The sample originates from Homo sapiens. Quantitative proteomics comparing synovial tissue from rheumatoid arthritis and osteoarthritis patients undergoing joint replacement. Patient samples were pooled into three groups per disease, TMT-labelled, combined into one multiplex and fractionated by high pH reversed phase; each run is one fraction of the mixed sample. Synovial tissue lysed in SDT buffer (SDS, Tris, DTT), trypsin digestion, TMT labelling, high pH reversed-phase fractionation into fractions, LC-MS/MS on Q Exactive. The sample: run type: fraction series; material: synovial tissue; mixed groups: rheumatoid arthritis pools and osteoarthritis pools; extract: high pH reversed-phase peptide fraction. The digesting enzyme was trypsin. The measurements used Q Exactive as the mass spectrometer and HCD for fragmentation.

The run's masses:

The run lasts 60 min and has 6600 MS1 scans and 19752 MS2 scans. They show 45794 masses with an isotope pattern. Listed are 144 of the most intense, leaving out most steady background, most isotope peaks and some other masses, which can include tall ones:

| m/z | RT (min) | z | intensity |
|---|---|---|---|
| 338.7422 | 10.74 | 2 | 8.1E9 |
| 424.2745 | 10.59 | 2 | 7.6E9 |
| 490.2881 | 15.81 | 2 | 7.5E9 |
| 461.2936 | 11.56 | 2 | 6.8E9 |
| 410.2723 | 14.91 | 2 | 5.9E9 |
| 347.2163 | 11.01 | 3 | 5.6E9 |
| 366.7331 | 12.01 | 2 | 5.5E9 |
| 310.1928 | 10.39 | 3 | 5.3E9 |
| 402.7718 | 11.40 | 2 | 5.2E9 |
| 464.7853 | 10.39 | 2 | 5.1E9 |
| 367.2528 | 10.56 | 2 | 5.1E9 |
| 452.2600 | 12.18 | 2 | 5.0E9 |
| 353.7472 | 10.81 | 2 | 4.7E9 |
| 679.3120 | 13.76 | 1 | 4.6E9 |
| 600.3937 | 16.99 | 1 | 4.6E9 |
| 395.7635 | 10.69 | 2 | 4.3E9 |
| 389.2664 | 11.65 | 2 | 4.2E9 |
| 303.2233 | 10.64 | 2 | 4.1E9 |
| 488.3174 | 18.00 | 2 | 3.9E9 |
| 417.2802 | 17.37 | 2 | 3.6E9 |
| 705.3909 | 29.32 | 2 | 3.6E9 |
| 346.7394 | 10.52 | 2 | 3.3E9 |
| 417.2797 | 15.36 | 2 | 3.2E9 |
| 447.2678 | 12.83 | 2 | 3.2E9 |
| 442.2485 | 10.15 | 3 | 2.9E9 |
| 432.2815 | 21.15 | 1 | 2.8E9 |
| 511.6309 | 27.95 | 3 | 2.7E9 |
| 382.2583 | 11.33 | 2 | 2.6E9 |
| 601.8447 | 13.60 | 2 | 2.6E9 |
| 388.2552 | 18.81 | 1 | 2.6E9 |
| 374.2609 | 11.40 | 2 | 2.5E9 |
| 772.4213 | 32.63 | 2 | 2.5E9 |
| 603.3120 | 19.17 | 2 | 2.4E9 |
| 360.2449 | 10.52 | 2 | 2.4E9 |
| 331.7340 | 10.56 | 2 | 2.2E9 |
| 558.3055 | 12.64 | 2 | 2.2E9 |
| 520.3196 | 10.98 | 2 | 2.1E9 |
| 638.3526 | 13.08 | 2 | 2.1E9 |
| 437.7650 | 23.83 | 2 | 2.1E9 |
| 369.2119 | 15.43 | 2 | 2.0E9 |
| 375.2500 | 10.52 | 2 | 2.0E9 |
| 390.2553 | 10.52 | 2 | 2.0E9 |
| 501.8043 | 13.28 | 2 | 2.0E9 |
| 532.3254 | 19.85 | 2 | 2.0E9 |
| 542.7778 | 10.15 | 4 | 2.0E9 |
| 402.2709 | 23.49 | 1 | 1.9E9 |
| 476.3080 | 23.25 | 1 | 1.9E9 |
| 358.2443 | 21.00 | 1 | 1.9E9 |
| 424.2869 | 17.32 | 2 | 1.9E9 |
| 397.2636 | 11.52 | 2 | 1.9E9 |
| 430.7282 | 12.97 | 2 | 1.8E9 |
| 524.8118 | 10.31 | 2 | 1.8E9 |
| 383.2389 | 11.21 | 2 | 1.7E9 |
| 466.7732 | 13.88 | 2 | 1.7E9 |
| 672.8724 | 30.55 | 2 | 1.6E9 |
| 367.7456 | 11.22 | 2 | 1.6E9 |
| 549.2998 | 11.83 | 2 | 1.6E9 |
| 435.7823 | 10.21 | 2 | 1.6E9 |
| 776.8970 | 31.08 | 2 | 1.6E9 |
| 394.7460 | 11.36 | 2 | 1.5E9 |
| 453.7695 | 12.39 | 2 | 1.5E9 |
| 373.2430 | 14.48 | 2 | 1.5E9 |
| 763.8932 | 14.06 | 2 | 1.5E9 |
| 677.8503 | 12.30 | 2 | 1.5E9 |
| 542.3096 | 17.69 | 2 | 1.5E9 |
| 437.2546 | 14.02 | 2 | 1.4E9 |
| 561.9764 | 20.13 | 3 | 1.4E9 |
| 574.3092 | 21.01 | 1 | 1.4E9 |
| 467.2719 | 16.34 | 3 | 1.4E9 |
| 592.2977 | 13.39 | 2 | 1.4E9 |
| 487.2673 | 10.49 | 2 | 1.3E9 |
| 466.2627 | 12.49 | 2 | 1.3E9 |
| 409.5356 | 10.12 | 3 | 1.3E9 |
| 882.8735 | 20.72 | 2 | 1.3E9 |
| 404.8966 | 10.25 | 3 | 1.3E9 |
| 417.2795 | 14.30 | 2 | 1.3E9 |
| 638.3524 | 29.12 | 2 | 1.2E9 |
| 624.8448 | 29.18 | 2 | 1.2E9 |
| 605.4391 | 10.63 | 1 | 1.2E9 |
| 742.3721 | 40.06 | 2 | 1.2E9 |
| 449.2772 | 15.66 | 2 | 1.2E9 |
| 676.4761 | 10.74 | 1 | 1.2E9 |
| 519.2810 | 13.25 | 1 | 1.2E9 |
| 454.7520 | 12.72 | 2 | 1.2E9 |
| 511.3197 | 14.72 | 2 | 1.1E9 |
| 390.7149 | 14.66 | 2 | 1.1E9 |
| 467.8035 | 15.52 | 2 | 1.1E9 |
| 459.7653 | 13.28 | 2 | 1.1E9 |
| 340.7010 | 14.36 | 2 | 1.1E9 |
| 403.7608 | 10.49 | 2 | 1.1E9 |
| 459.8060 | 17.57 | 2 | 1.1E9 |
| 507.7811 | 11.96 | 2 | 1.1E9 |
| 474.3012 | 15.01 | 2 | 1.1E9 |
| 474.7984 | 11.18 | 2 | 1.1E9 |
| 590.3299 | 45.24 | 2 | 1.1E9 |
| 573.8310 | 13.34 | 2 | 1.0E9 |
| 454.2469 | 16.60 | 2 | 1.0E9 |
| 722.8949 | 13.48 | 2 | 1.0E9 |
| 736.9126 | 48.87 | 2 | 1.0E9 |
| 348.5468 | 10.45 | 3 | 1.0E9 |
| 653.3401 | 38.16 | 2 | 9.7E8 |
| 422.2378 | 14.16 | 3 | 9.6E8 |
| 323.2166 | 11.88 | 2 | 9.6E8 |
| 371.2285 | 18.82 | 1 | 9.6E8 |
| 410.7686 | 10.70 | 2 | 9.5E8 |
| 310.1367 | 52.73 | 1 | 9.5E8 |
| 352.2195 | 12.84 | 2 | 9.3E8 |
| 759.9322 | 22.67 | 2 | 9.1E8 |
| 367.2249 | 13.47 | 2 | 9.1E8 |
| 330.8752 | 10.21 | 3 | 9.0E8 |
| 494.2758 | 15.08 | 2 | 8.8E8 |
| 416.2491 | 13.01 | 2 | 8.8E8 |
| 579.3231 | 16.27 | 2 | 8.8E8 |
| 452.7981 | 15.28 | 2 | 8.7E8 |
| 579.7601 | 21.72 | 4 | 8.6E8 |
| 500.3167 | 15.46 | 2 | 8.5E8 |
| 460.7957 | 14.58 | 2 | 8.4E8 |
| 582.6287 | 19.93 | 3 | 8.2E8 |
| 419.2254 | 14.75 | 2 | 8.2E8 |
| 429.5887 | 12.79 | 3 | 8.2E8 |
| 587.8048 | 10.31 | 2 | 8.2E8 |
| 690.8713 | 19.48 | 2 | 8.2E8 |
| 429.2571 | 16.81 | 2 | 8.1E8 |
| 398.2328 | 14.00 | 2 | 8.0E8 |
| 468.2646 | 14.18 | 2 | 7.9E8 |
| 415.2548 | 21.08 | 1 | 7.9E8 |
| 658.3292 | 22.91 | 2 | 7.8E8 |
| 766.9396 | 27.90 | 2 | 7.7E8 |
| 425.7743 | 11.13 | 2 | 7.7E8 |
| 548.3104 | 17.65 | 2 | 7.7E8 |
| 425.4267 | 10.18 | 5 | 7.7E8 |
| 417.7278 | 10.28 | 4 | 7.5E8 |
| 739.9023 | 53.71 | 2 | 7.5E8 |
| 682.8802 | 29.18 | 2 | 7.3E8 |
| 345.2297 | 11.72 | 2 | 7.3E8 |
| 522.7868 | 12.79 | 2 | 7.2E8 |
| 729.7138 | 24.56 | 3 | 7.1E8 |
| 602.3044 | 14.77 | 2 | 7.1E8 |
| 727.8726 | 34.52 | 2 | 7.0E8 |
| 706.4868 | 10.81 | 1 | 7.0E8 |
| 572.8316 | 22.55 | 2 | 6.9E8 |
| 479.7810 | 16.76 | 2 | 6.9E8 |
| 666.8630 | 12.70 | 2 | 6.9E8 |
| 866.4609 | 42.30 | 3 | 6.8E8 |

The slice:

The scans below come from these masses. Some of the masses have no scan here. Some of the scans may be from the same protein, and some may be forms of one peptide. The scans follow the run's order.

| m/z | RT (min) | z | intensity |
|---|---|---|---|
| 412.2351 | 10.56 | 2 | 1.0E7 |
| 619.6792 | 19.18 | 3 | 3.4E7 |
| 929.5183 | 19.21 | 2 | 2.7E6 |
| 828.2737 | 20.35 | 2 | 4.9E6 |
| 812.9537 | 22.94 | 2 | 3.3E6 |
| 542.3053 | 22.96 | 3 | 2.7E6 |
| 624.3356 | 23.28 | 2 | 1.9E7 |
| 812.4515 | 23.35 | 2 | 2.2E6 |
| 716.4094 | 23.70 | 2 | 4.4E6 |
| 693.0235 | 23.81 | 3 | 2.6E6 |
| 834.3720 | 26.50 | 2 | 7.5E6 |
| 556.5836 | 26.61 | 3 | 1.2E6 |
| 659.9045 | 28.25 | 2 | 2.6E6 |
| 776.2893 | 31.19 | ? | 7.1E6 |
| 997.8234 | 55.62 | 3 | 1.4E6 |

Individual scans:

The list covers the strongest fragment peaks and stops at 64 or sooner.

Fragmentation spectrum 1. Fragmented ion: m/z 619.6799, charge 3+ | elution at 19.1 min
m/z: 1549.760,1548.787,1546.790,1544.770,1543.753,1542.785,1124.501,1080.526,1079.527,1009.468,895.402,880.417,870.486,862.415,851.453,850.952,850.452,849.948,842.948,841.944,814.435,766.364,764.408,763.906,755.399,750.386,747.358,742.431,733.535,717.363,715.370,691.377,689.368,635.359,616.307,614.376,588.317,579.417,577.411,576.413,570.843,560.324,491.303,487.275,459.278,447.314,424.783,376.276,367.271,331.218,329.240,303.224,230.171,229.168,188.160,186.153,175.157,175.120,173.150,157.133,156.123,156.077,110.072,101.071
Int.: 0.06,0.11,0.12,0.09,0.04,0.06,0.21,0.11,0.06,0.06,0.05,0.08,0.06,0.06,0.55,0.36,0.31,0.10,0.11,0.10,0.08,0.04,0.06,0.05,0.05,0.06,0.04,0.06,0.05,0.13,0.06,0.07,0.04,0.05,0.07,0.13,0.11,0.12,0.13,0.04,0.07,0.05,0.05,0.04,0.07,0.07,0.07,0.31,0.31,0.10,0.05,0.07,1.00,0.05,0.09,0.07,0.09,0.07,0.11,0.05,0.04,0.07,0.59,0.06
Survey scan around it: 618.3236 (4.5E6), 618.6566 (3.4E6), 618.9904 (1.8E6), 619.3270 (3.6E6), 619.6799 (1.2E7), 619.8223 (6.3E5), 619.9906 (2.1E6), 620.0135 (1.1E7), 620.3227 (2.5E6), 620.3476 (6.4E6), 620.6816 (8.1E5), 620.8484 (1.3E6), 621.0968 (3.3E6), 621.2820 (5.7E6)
Plausible peptides:
* (tmt)-TQEEYEDK(tmt)K(tmt) - 99%
Source protein: Versican core protein (VCAN, P13611)
Ions assigned:
376.276: y1 +K(tmt)
733.535: y2 +K(tmt)
367.271: y2^2
424.783: y3^2 +D
570.843: y5^2 +YE
635.359: y6^2 +E
763.906: y8^2 +QE
331.218: b1 +(tmt)-T
459.278: b2 +Q
588.317: b3 +E
717.363: b4 +E
880.417: b5 +Y
1009.468: b6 +E
1124.501: b7 +D
755.399: y8-NH3^2
862.415: b5-H2O
303.224: a1
560.324: a3
689.368: a4
101.071: imm. Q
230.171: whole tag
764.408: y8^2 isotope

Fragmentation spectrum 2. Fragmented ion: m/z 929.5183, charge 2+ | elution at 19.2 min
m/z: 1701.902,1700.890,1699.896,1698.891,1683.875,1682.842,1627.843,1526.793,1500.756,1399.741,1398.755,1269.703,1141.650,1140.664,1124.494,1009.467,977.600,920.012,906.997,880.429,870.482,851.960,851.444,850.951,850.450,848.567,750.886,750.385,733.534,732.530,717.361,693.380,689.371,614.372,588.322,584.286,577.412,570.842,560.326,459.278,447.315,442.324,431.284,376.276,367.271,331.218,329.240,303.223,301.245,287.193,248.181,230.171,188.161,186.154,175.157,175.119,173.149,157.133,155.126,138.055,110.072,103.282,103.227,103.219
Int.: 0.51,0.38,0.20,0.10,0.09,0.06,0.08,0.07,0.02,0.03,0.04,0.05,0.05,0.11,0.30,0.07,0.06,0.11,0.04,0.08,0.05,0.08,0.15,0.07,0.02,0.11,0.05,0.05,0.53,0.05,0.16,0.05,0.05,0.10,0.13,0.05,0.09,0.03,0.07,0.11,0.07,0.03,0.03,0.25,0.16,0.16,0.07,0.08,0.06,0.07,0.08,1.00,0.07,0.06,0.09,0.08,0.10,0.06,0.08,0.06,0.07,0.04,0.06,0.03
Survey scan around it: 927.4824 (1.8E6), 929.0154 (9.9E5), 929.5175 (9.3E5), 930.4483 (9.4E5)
Plausible peptides:
* (tmt)-TQEEYEDK(tmt)K(tmt) with an M+1 precursor - 99%
Source protein: Versican core protein (VCAN, P13611)
Ions assigned:
376.276: y1 +K(tmt)
733.534: y2 +K(tmt)
848.567: y3 +D
977.600: y4 +E
1140.664: y5 +Y
570.842: y5^2
1269.703: y6 +E
1398.755: y7 +E
1526.793: y8 +Q
331.218: b1 +(tmt)-T
459.278: b2 +Q
588.322: b3 +E
717.361: b4 +E
880.429: b5 +Y
1009.467: b6 +E
1124.494: b7 +D
303.223: a1
431.284: a2
560.326: a3
689.371: a4
920.012: precursor-H2O^2
230.171: whole tag

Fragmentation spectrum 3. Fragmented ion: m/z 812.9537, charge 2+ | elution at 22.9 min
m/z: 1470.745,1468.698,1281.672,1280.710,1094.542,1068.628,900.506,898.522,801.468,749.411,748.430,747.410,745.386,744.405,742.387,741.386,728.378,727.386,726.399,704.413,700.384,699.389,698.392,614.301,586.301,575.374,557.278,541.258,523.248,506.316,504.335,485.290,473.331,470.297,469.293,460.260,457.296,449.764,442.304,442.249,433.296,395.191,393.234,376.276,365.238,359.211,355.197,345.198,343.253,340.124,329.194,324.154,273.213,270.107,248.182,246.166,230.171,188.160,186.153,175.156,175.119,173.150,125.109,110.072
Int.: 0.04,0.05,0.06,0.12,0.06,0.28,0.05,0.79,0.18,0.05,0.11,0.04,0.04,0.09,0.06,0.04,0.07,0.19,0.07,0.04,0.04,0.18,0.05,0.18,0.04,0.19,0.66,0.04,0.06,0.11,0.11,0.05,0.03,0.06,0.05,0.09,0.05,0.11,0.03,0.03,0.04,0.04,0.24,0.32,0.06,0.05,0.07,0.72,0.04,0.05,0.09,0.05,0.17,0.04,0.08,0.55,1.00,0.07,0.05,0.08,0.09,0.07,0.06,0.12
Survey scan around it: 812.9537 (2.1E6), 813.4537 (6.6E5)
Plausible peptides:
* (tmt)-DPN(deam)GLPPEAQK(tmt) - 99%
Source protein: Retinol-binding protein 4 (RBP4, P02753)
Ions assigned:
376.276: y1 +K(tmt)
504.335: y2 +Q
575.374: y3 +A
704.413: y4 +E
801.468: y5 +P
898.522: y6 +P
449.764: y6^2
1068.628: y8 +GL
1280.710: y10 +PN(deam)
345.198: b1 +(tmt)-D
442.249: b2 +P
557.278: b3 +N(deam)
614.301: b4 +G
727.386: b5 +L
586.301: a4
699.389: a5
270.107: internal-PN(deam)G
324.154: internal-PPE
395.191: internal-PPEA
230.171: whole tag

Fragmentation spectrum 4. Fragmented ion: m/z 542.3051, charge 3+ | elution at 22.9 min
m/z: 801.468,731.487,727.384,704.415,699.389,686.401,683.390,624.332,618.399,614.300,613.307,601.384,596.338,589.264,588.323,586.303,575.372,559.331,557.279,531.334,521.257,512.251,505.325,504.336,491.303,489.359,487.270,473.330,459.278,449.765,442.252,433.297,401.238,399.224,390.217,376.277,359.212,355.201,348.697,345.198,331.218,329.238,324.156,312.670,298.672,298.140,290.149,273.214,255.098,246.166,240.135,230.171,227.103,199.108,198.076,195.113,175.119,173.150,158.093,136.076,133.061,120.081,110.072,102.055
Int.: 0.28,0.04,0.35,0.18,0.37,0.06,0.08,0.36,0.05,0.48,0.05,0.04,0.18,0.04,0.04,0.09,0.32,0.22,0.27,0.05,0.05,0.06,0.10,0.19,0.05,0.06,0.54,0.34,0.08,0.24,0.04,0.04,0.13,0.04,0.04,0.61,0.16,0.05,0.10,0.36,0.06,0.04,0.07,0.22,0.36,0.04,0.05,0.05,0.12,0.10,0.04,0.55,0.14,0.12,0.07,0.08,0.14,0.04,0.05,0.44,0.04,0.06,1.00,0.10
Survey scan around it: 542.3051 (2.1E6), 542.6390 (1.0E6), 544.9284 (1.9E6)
Same neutral mass as scan 3, in a different charge state and at about the same time. Shared peaks include that scan's b4, b5, y1, y2, y3, y4, y5 and y6^2.
Plausible peptides:
* (tmt)-DPN(deam)GLPPEAQK(tmt) - 99%
Source protein: Retinol-binding protein 4 (RBP4, P02753)
Ions assigned:
376.277: y1 +K(tmt)
504.336: y2 +Q
575.372: y3 +A
704.415: y4 +E
801.468: y5 +P
401.238: y5^2
449.765: y6^2 +P
345.198: b1 +(tmt)-D
442.252: b2 +P
557.279: b3 +N(deam)
614.300: b4 +G
727.384: b5 +L
686.401: y4-H2O
586.303: a4
699.389: a5
298.140: internal-PEA
324.156: internal-PPE
102.055: imm. E
230.171: whole tag

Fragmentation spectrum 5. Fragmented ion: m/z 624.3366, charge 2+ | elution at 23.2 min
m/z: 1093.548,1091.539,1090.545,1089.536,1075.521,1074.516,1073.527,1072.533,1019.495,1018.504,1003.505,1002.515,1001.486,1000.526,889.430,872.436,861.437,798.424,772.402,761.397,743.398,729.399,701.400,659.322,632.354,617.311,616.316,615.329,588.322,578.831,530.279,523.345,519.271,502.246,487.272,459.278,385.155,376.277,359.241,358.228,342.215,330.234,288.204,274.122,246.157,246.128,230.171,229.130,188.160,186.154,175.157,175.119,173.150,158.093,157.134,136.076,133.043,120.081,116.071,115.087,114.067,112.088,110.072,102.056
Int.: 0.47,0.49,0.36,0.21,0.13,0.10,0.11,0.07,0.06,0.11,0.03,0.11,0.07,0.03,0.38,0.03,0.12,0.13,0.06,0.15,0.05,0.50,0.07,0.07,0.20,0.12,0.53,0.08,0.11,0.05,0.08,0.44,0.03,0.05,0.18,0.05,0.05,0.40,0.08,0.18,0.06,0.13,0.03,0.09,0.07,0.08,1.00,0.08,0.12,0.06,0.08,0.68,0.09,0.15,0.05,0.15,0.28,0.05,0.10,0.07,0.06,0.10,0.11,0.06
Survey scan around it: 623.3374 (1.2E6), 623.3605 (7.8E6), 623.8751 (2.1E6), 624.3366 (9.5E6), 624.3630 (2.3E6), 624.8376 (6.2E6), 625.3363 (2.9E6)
Plausible peptides:
* (tmt)-QEELC(cam)LAR - 99%
Source protein: Retinol-binding protein 4 (RBP4, P02753)
Ions assigned:
175.119: y1 +R
246.157: y2 +A
359.241: y3 +L
519.271: y4 +C(cam)
632.354: y5 +L
761.397: y6 +E
358.228: b1 +(tmt)-Q
487.272: b2 +E
616.316: b3 +E
729.399: b4 +L
889.430: b5 +C(cam)
1002.515: b6 +L
158.093: y1-NH3
229.130: y2-NH3
342.215: y3-NH3
502.246: y4-NH3
872.436: y7-H2O
330.234: a1
459.278: a2
588.322: a3
701.400: a4
861.437: a5
615.329: precursor-H2O^2
102.056: imm. E
112.088: imm. R-NH3
133.043: imm. C(cam)
230.171: whole tag

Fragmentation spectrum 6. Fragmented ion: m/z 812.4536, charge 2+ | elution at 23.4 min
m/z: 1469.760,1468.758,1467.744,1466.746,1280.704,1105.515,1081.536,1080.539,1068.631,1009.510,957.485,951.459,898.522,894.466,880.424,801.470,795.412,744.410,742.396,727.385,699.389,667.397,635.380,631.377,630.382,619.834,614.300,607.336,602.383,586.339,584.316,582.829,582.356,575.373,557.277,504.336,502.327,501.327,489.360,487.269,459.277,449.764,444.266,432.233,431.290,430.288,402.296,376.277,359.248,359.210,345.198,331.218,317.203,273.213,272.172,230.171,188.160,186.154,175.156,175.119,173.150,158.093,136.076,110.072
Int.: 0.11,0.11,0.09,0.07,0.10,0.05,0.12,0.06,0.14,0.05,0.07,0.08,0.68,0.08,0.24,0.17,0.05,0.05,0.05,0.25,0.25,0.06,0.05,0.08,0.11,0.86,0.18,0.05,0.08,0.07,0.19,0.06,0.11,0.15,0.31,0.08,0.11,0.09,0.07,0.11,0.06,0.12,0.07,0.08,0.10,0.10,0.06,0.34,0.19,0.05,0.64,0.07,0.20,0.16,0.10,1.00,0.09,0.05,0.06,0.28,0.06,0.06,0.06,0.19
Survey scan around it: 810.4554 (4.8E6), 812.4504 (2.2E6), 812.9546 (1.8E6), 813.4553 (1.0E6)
Compared with scan 3, this peptide measures about 1.00 Da lighter. Recurring here: that scan's b1, y1, y2, y3, y5, y6, y6^2 and y8.
Plausible peptides:
* (tmt)-DPNGLPPEAQK(tmt) - 90%
Source protein: Retinol-binding protein 4 (RBP4, P02753)
Ions assigned:
376.277: y1 +K(tmt)
504.336: y2 +Q
575.373: y3 +A
801.470: y5 +PE
898.522: y6 +P
449.764: y6^2
1068.631: y8 +GL
345.198: b1 +(tmt)-D
359.248: y1-NH3
582.829: y9-H2O^2
317.203: a1
230.171: whole tag

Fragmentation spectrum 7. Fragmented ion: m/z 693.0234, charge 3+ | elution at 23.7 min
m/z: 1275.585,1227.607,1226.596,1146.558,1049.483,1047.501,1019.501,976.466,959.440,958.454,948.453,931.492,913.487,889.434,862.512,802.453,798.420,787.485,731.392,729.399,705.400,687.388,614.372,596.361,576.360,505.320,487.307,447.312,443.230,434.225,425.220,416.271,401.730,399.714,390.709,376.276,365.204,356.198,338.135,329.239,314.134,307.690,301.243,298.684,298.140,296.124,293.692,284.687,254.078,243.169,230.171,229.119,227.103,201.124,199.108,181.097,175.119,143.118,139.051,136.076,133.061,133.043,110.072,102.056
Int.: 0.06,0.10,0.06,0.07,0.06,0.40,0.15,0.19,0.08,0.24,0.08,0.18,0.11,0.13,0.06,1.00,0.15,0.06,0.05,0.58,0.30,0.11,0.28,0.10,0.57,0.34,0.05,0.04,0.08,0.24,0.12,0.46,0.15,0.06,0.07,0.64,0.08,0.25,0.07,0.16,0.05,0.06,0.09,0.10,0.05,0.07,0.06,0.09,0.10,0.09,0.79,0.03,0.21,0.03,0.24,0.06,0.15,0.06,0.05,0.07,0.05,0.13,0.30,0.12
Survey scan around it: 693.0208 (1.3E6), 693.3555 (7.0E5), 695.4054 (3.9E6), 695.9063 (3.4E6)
Plausible peptides:
* (tmt)-VSPTDC(cam)SAVEPEAEK(tmt) - 99%
Source protein: Histidine-rich glycoprotein (HRG, P04196)
Ions assigned:
376.276: y1 +K(tmt)
505.320: y2 +E
576.360: y3 +A
705.400: y4 +E
802.453: y5 +P
401.730: y5^2
931.492: y6 +E
329.239: b1 +(tmt)-V
416.271: b2 +S
614.372: b4 +PT
729.399: b5 +D
889.434: b6 +C(cam)
976.466: b7 +S
1047.501: b8 +A
1146.558: b9 +V
487.307: y2-H2O
687.388: y4-H2O
913.487: y6-H2O
596.361: b4-H2O
958.454: b7-H2O
301.243: a1
1019.501: a8
181.097: internal-PT-H2O
199.108: internal-PT
201.124: internal-VE-CO
227.103: internal-EP
229.119: internal-VE
296.124: internal-PTD-H2O
298.140: internal-PEA
314.134: internal-PTD
102.056: imm. E
133.043: imm. C(cam)
230.171: whole tag

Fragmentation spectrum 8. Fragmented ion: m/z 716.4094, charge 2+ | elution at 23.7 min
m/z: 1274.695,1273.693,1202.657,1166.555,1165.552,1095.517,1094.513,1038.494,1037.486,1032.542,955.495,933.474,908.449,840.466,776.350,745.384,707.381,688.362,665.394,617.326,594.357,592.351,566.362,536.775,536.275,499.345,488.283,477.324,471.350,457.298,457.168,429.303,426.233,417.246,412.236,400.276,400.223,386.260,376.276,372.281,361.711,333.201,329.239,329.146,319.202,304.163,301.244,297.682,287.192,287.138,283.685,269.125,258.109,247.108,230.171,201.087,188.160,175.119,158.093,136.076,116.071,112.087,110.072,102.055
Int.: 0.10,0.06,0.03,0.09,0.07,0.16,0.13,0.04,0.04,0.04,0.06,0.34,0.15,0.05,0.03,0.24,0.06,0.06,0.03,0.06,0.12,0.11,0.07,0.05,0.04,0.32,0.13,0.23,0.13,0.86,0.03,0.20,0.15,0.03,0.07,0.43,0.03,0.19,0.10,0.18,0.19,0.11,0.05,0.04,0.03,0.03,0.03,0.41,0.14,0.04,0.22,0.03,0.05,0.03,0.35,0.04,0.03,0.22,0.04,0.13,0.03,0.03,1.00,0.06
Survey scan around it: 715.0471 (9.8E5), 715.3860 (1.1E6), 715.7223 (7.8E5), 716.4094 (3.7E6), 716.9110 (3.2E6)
Plausible peptides:
* (tmt)-GLVPEDDTK(tmt) - 99%
Source protein: Splicing factor 3A subunit 1 (SF3A1, Q15459)
Ions assigned:
376.276: y1 +K(tmt)
477.324: y2 +T
592.351: y3 +D
707.381: y4 +D
933.474: y6 +PE
1032.542: y7 +V
287.192: b1 +(tmt)-G
400.276: b2 +L
499.345: b3 +V
840.466: b6 +PED
955.495: b7 +D
372.281: a2
471.350: a3
102.055: imm. E
230.171: whole tag

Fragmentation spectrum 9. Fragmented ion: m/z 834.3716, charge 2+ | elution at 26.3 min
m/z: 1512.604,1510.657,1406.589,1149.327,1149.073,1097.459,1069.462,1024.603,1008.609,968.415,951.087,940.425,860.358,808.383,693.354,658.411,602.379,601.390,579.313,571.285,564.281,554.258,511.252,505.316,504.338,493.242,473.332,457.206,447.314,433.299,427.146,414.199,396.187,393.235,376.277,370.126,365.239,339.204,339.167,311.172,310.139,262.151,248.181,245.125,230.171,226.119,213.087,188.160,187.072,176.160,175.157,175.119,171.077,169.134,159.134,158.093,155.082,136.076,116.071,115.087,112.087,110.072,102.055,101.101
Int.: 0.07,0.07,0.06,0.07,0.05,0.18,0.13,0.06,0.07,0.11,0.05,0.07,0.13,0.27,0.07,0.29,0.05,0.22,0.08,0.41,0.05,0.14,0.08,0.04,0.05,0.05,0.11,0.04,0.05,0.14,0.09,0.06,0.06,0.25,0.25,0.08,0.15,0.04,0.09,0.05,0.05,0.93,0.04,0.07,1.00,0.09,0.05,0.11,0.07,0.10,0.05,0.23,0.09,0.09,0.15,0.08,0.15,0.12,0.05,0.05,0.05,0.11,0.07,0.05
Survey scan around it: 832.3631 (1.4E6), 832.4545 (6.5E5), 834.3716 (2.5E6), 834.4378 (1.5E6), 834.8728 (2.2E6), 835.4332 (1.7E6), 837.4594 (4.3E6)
Plausible peptides:
* (tmt)-YWNDC(cam)EPPDSR - 99%
Source protein: Histidine-rich glycoprotein (HRG, P04196)
Ions assigned:
175.119: y1 +R
262.151: y2 +S
571.285: y5 +PPD
860.358: y7 +C(cam)E
393.235: b1 +(tmt)-Y
579.313: b2 +W
693.354: b3 +N
808.383: b4 +D
968.415: b5 +C(cam)
1097.459: b6 +E
1406.589: b9 +PPD
158.093: y1-NH3
245.125: y2-NH3
457.206: y4-NH3
554.258: y5-NH3
365.239: a1
940.425: a5
1069.462: a6
213.087: internal-PD
310.139: internal-PPD
102.055: imm. E
112.087: imm. R-NH3
136.076: imm. Y
230.171: whole tag

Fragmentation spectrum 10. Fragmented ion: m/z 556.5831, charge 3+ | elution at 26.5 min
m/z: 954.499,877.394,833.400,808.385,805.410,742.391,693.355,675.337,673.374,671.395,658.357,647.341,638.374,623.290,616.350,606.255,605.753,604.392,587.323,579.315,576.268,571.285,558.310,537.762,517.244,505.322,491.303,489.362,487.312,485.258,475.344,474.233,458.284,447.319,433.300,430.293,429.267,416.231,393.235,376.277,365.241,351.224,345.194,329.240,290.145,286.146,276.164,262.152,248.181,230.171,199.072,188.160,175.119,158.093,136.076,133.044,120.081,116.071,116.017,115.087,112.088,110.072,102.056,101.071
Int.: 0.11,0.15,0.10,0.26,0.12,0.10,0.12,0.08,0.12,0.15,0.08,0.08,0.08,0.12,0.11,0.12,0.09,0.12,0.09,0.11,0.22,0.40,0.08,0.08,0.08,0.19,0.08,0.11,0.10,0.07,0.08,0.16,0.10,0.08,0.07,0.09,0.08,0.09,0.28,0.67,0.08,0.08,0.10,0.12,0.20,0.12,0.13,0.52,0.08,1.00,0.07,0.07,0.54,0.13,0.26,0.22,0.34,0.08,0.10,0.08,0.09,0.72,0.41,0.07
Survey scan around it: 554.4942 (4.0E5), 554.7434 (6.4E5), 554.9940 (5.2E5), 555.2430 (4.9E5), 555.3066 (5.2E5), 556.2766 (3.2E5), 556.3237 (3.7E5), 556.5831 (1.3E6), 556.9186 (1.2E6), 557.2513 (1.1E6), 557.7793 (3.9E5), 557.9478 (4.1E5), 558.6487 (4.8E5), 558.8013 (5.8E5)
Same neutral mass as scan 9, at another charge and at about the same time. Recurring here: that scan's b1, b2, b3, b4, y1, y2 and y5.
Plausible peptides:
* (tmt)-YWNDC(cam)EPPDSR - 99%
Source protein: Histidine-rich glycoprotein (HRG, P04196)
Ions assigned:
175.119: y1 +R
262.152: y2 +S
474.233: y4 +PD
571.285: y5 +P
286.146: y5^2
393.235: b1 +(tmt)-Y
579.315: b2 +W
693.355: b3 +N
808.385: b4 +D
158.093: y1-NH3
365.241: a1
102.056: imm. E
112.088: imm. R-NH3
133.044: imm. C(cam)
136.076: imm. Y
230.171: whole tag

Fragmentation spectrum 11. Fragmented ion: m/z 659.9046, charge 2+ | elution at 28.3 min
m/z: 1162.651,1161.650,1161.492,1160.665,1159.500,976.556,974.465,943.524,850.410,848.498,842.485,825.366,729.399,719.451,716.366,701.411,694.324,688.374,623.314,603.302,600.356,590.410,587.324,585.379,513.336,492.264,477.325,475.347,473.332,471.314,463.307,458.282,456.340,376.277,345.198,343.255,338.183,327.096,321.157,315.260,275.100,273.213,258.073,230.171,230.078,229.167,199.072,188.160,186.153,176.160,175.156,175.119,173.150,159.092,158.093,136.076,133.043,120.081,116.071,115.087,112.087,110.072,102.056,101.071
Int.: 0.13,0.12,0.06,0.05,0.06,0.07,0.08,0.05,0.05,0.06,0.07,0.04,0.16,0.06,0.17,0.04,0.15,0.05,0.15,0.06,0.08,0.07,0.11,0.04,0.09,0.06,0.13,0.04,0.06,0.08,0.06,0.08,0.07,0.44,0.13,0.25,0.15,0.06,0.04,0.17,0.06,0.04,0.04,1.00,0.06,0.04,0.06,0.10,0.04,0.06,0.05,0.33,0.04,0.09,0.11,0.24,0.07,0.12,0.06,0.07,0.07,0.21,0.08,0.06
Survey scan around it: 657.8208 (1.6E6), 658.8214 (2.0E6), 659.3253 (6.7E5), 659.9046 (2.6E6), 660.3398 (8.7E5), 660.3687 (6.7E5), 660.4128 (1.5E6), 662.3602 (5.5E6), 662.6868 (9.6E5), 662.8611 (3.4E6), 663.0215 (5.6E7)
Plausible peptides:
* (tmt)-LQEEITK(tmt) - 50%
* (tmt)-IQEEITK(tmt) - 50%
The I/L forms fit the peaks equally well.
Source protein: Versican core protein (VCAN, P13611) (or a close relative)
Ions assigned under the best match:
376.277: y1 +K(tmt)
477.325: y2 +T
590.410: y3 +I
719.451: y4 +E
848.498: y5 +E
976.556: y6 +Q
343.255: b1 +(tmt)-L
471.314: b2 +Q
600.356: b3 +E
729.399: b4 +E
842.485: b5 +I
943.524: b6 +T
315.260: a1
101.071: imm. Q
102.056: imm. E
230.171: whole tag
Another precursor seems to contribute: (tmt)-DLEEWNQR, charge 2, m/z 659.84; its peaks: y1 175.119, b2 458.282, b3 587.324, y4 603.302, b4 716.366, y7 974.465

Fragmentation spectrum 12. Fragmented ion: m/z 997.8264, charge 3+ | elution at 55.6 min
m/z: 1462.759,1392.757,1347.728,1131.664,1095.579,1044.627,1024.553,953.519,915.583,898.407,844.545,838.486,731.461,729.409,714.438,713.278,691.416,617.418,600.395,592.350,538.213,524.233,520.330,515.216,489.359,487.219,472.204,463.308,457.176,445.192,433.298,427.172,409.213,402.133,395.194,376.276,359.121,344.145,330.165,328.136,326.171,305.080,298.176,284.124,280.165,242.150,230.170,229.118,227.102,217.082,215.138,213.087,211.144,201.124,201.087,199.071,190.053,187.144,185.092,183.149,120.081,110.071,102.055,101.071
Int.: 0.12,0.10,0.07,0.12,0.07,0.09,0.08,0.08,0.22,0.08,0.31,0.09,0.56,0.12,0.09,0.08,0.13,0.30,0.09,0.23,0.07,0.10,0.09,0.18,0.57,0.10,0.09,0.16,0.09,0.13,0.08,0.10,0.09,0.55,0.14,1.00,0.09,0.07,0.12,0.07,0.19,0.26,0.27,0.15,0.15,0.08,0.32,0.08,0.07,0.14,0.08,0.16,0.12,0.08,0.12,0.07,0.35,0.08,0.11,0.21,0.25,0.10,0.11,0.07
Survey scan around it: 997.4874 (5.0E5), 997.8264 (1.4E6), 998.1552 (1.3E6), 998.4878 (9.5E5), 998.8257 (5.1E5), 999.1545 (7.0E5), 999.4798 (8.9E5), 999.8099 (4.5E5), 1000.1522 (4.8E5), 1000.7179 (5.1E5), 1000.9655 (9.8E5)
Plausible peptides:
* (ac)-M(ox)DPLSELQDDLTLDDTSEALNQLK(tmt) - 99%
Source protein: Rho GTPase-activating protein 1 (ARHGAP1, Q07960)
Ions assigned:
376.276: y1 +K(tmt)
489.359: y2 +L
617.418: y3 +Q
731.461: y4 +N
844.545: y5 +L
915.583: y6 +A
1044.627: y7 +E
1131.664: y8 +S
1347.728: y10 +DT
1462.759: y11 +D
190.053: b1 +(ac)-M(ox)
305.080: b2 +D
402.133: b3 +P
515.216: b4 +L
600.395: y3-NH3
714.438: y4-NH3
713.278: b6-H2O
487.219: a4
183.149: internal-PL-CO
185.092: internal-DP-CO
187.144: internal-LT-CO
199.071: internal-SE-H2O
201.087: internal-EA
201.124: internal-LS
211.144: internal-PL
213.087: internal-DP
215.138: internal-LT
217.082: internal-SE
229.118: internal-DL
242.150: internal-LQ
280.165: internal-PLS-H2O
298.176: internal-PLS
326.171: internal-DPL
330.165: internal-LSE
344.145: internal-DDL
359.121: internal-QDD
445.192: internal-DDLT
472.204: internal-LQDD
101.071: imm. Q
102.055: imm. E
230.170: whole tag

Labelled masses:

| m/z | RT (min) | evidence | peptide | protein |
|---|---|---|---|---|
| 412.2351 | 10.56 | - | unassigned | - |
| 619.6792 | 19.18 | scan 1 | (tmt)-TQEEYEDK(tmt)K(tmt) | VCAN |
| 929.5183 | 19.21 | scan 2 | (tmt)-TQEEYEDK(tmt)K(tmt) with an M+1 precursor | VCAN |
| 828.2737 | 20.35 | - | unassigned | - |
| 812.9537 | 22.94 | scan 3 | (tmt)-DPN(deam)GLPPEAQK(tmt) | RBP4 |
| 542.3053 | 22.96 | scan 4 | (tmt)-DPN(deam)GLPPEAQK(tmt) | RBP4 |
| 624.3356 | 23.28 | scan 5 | (tmt)-QEELC(cam)LAR | RBP4 |
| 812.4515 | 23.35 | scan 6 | (tmt)-DPNGLPPEAQK(tmt) | RBP4 |
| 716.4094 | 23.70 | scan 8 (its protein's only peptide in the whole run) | (tmt)-GLVPEDDTK(tmt) | SF3A1 (rests on one peptide) |
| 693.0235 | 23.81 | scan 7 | (tmt)-VSPTDC(cam)SAVEPEAEK(tmt) | HRG |
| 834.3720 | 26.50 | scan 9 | (tmt)-YWNDC(cam)EPPDSR | HRG |
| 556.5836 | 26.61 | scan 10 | (tmt)-YWNDC(cam)EPPDSR | HRG |
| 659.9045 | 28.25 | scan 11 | (tmt)-LQEEITK(tmt) (I or L uncertain) | VCAN (or a close relative) |
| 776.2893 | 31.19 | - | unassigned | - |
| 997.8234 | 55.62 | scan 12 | (ac)-M(ox)DPLSELQDDLTLDDTSEALNQLK(tmt) | ARHGAP1 |

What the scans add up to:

- Scans 1, 2 and 11: 2 peptides of Versican core protein (VCAN, P13611). These scans cover residues 703-709 and 2747-2755 of its 3396 residues. 1 of the peptides could also come from a close relative.
- Scans 3, 4, 5 and 6: 2 peptides of Retinol-binding protein 4 (RBP4, P02753). These scans cover residues 158-168 and 174-181 of its 201 residues.
- Scans 7, 9 and 10: 2 peptides of Histidine-rich glycoprotein (HRG, P04196). These scans cover residues 19-33 and 85-95 of its 525 residues.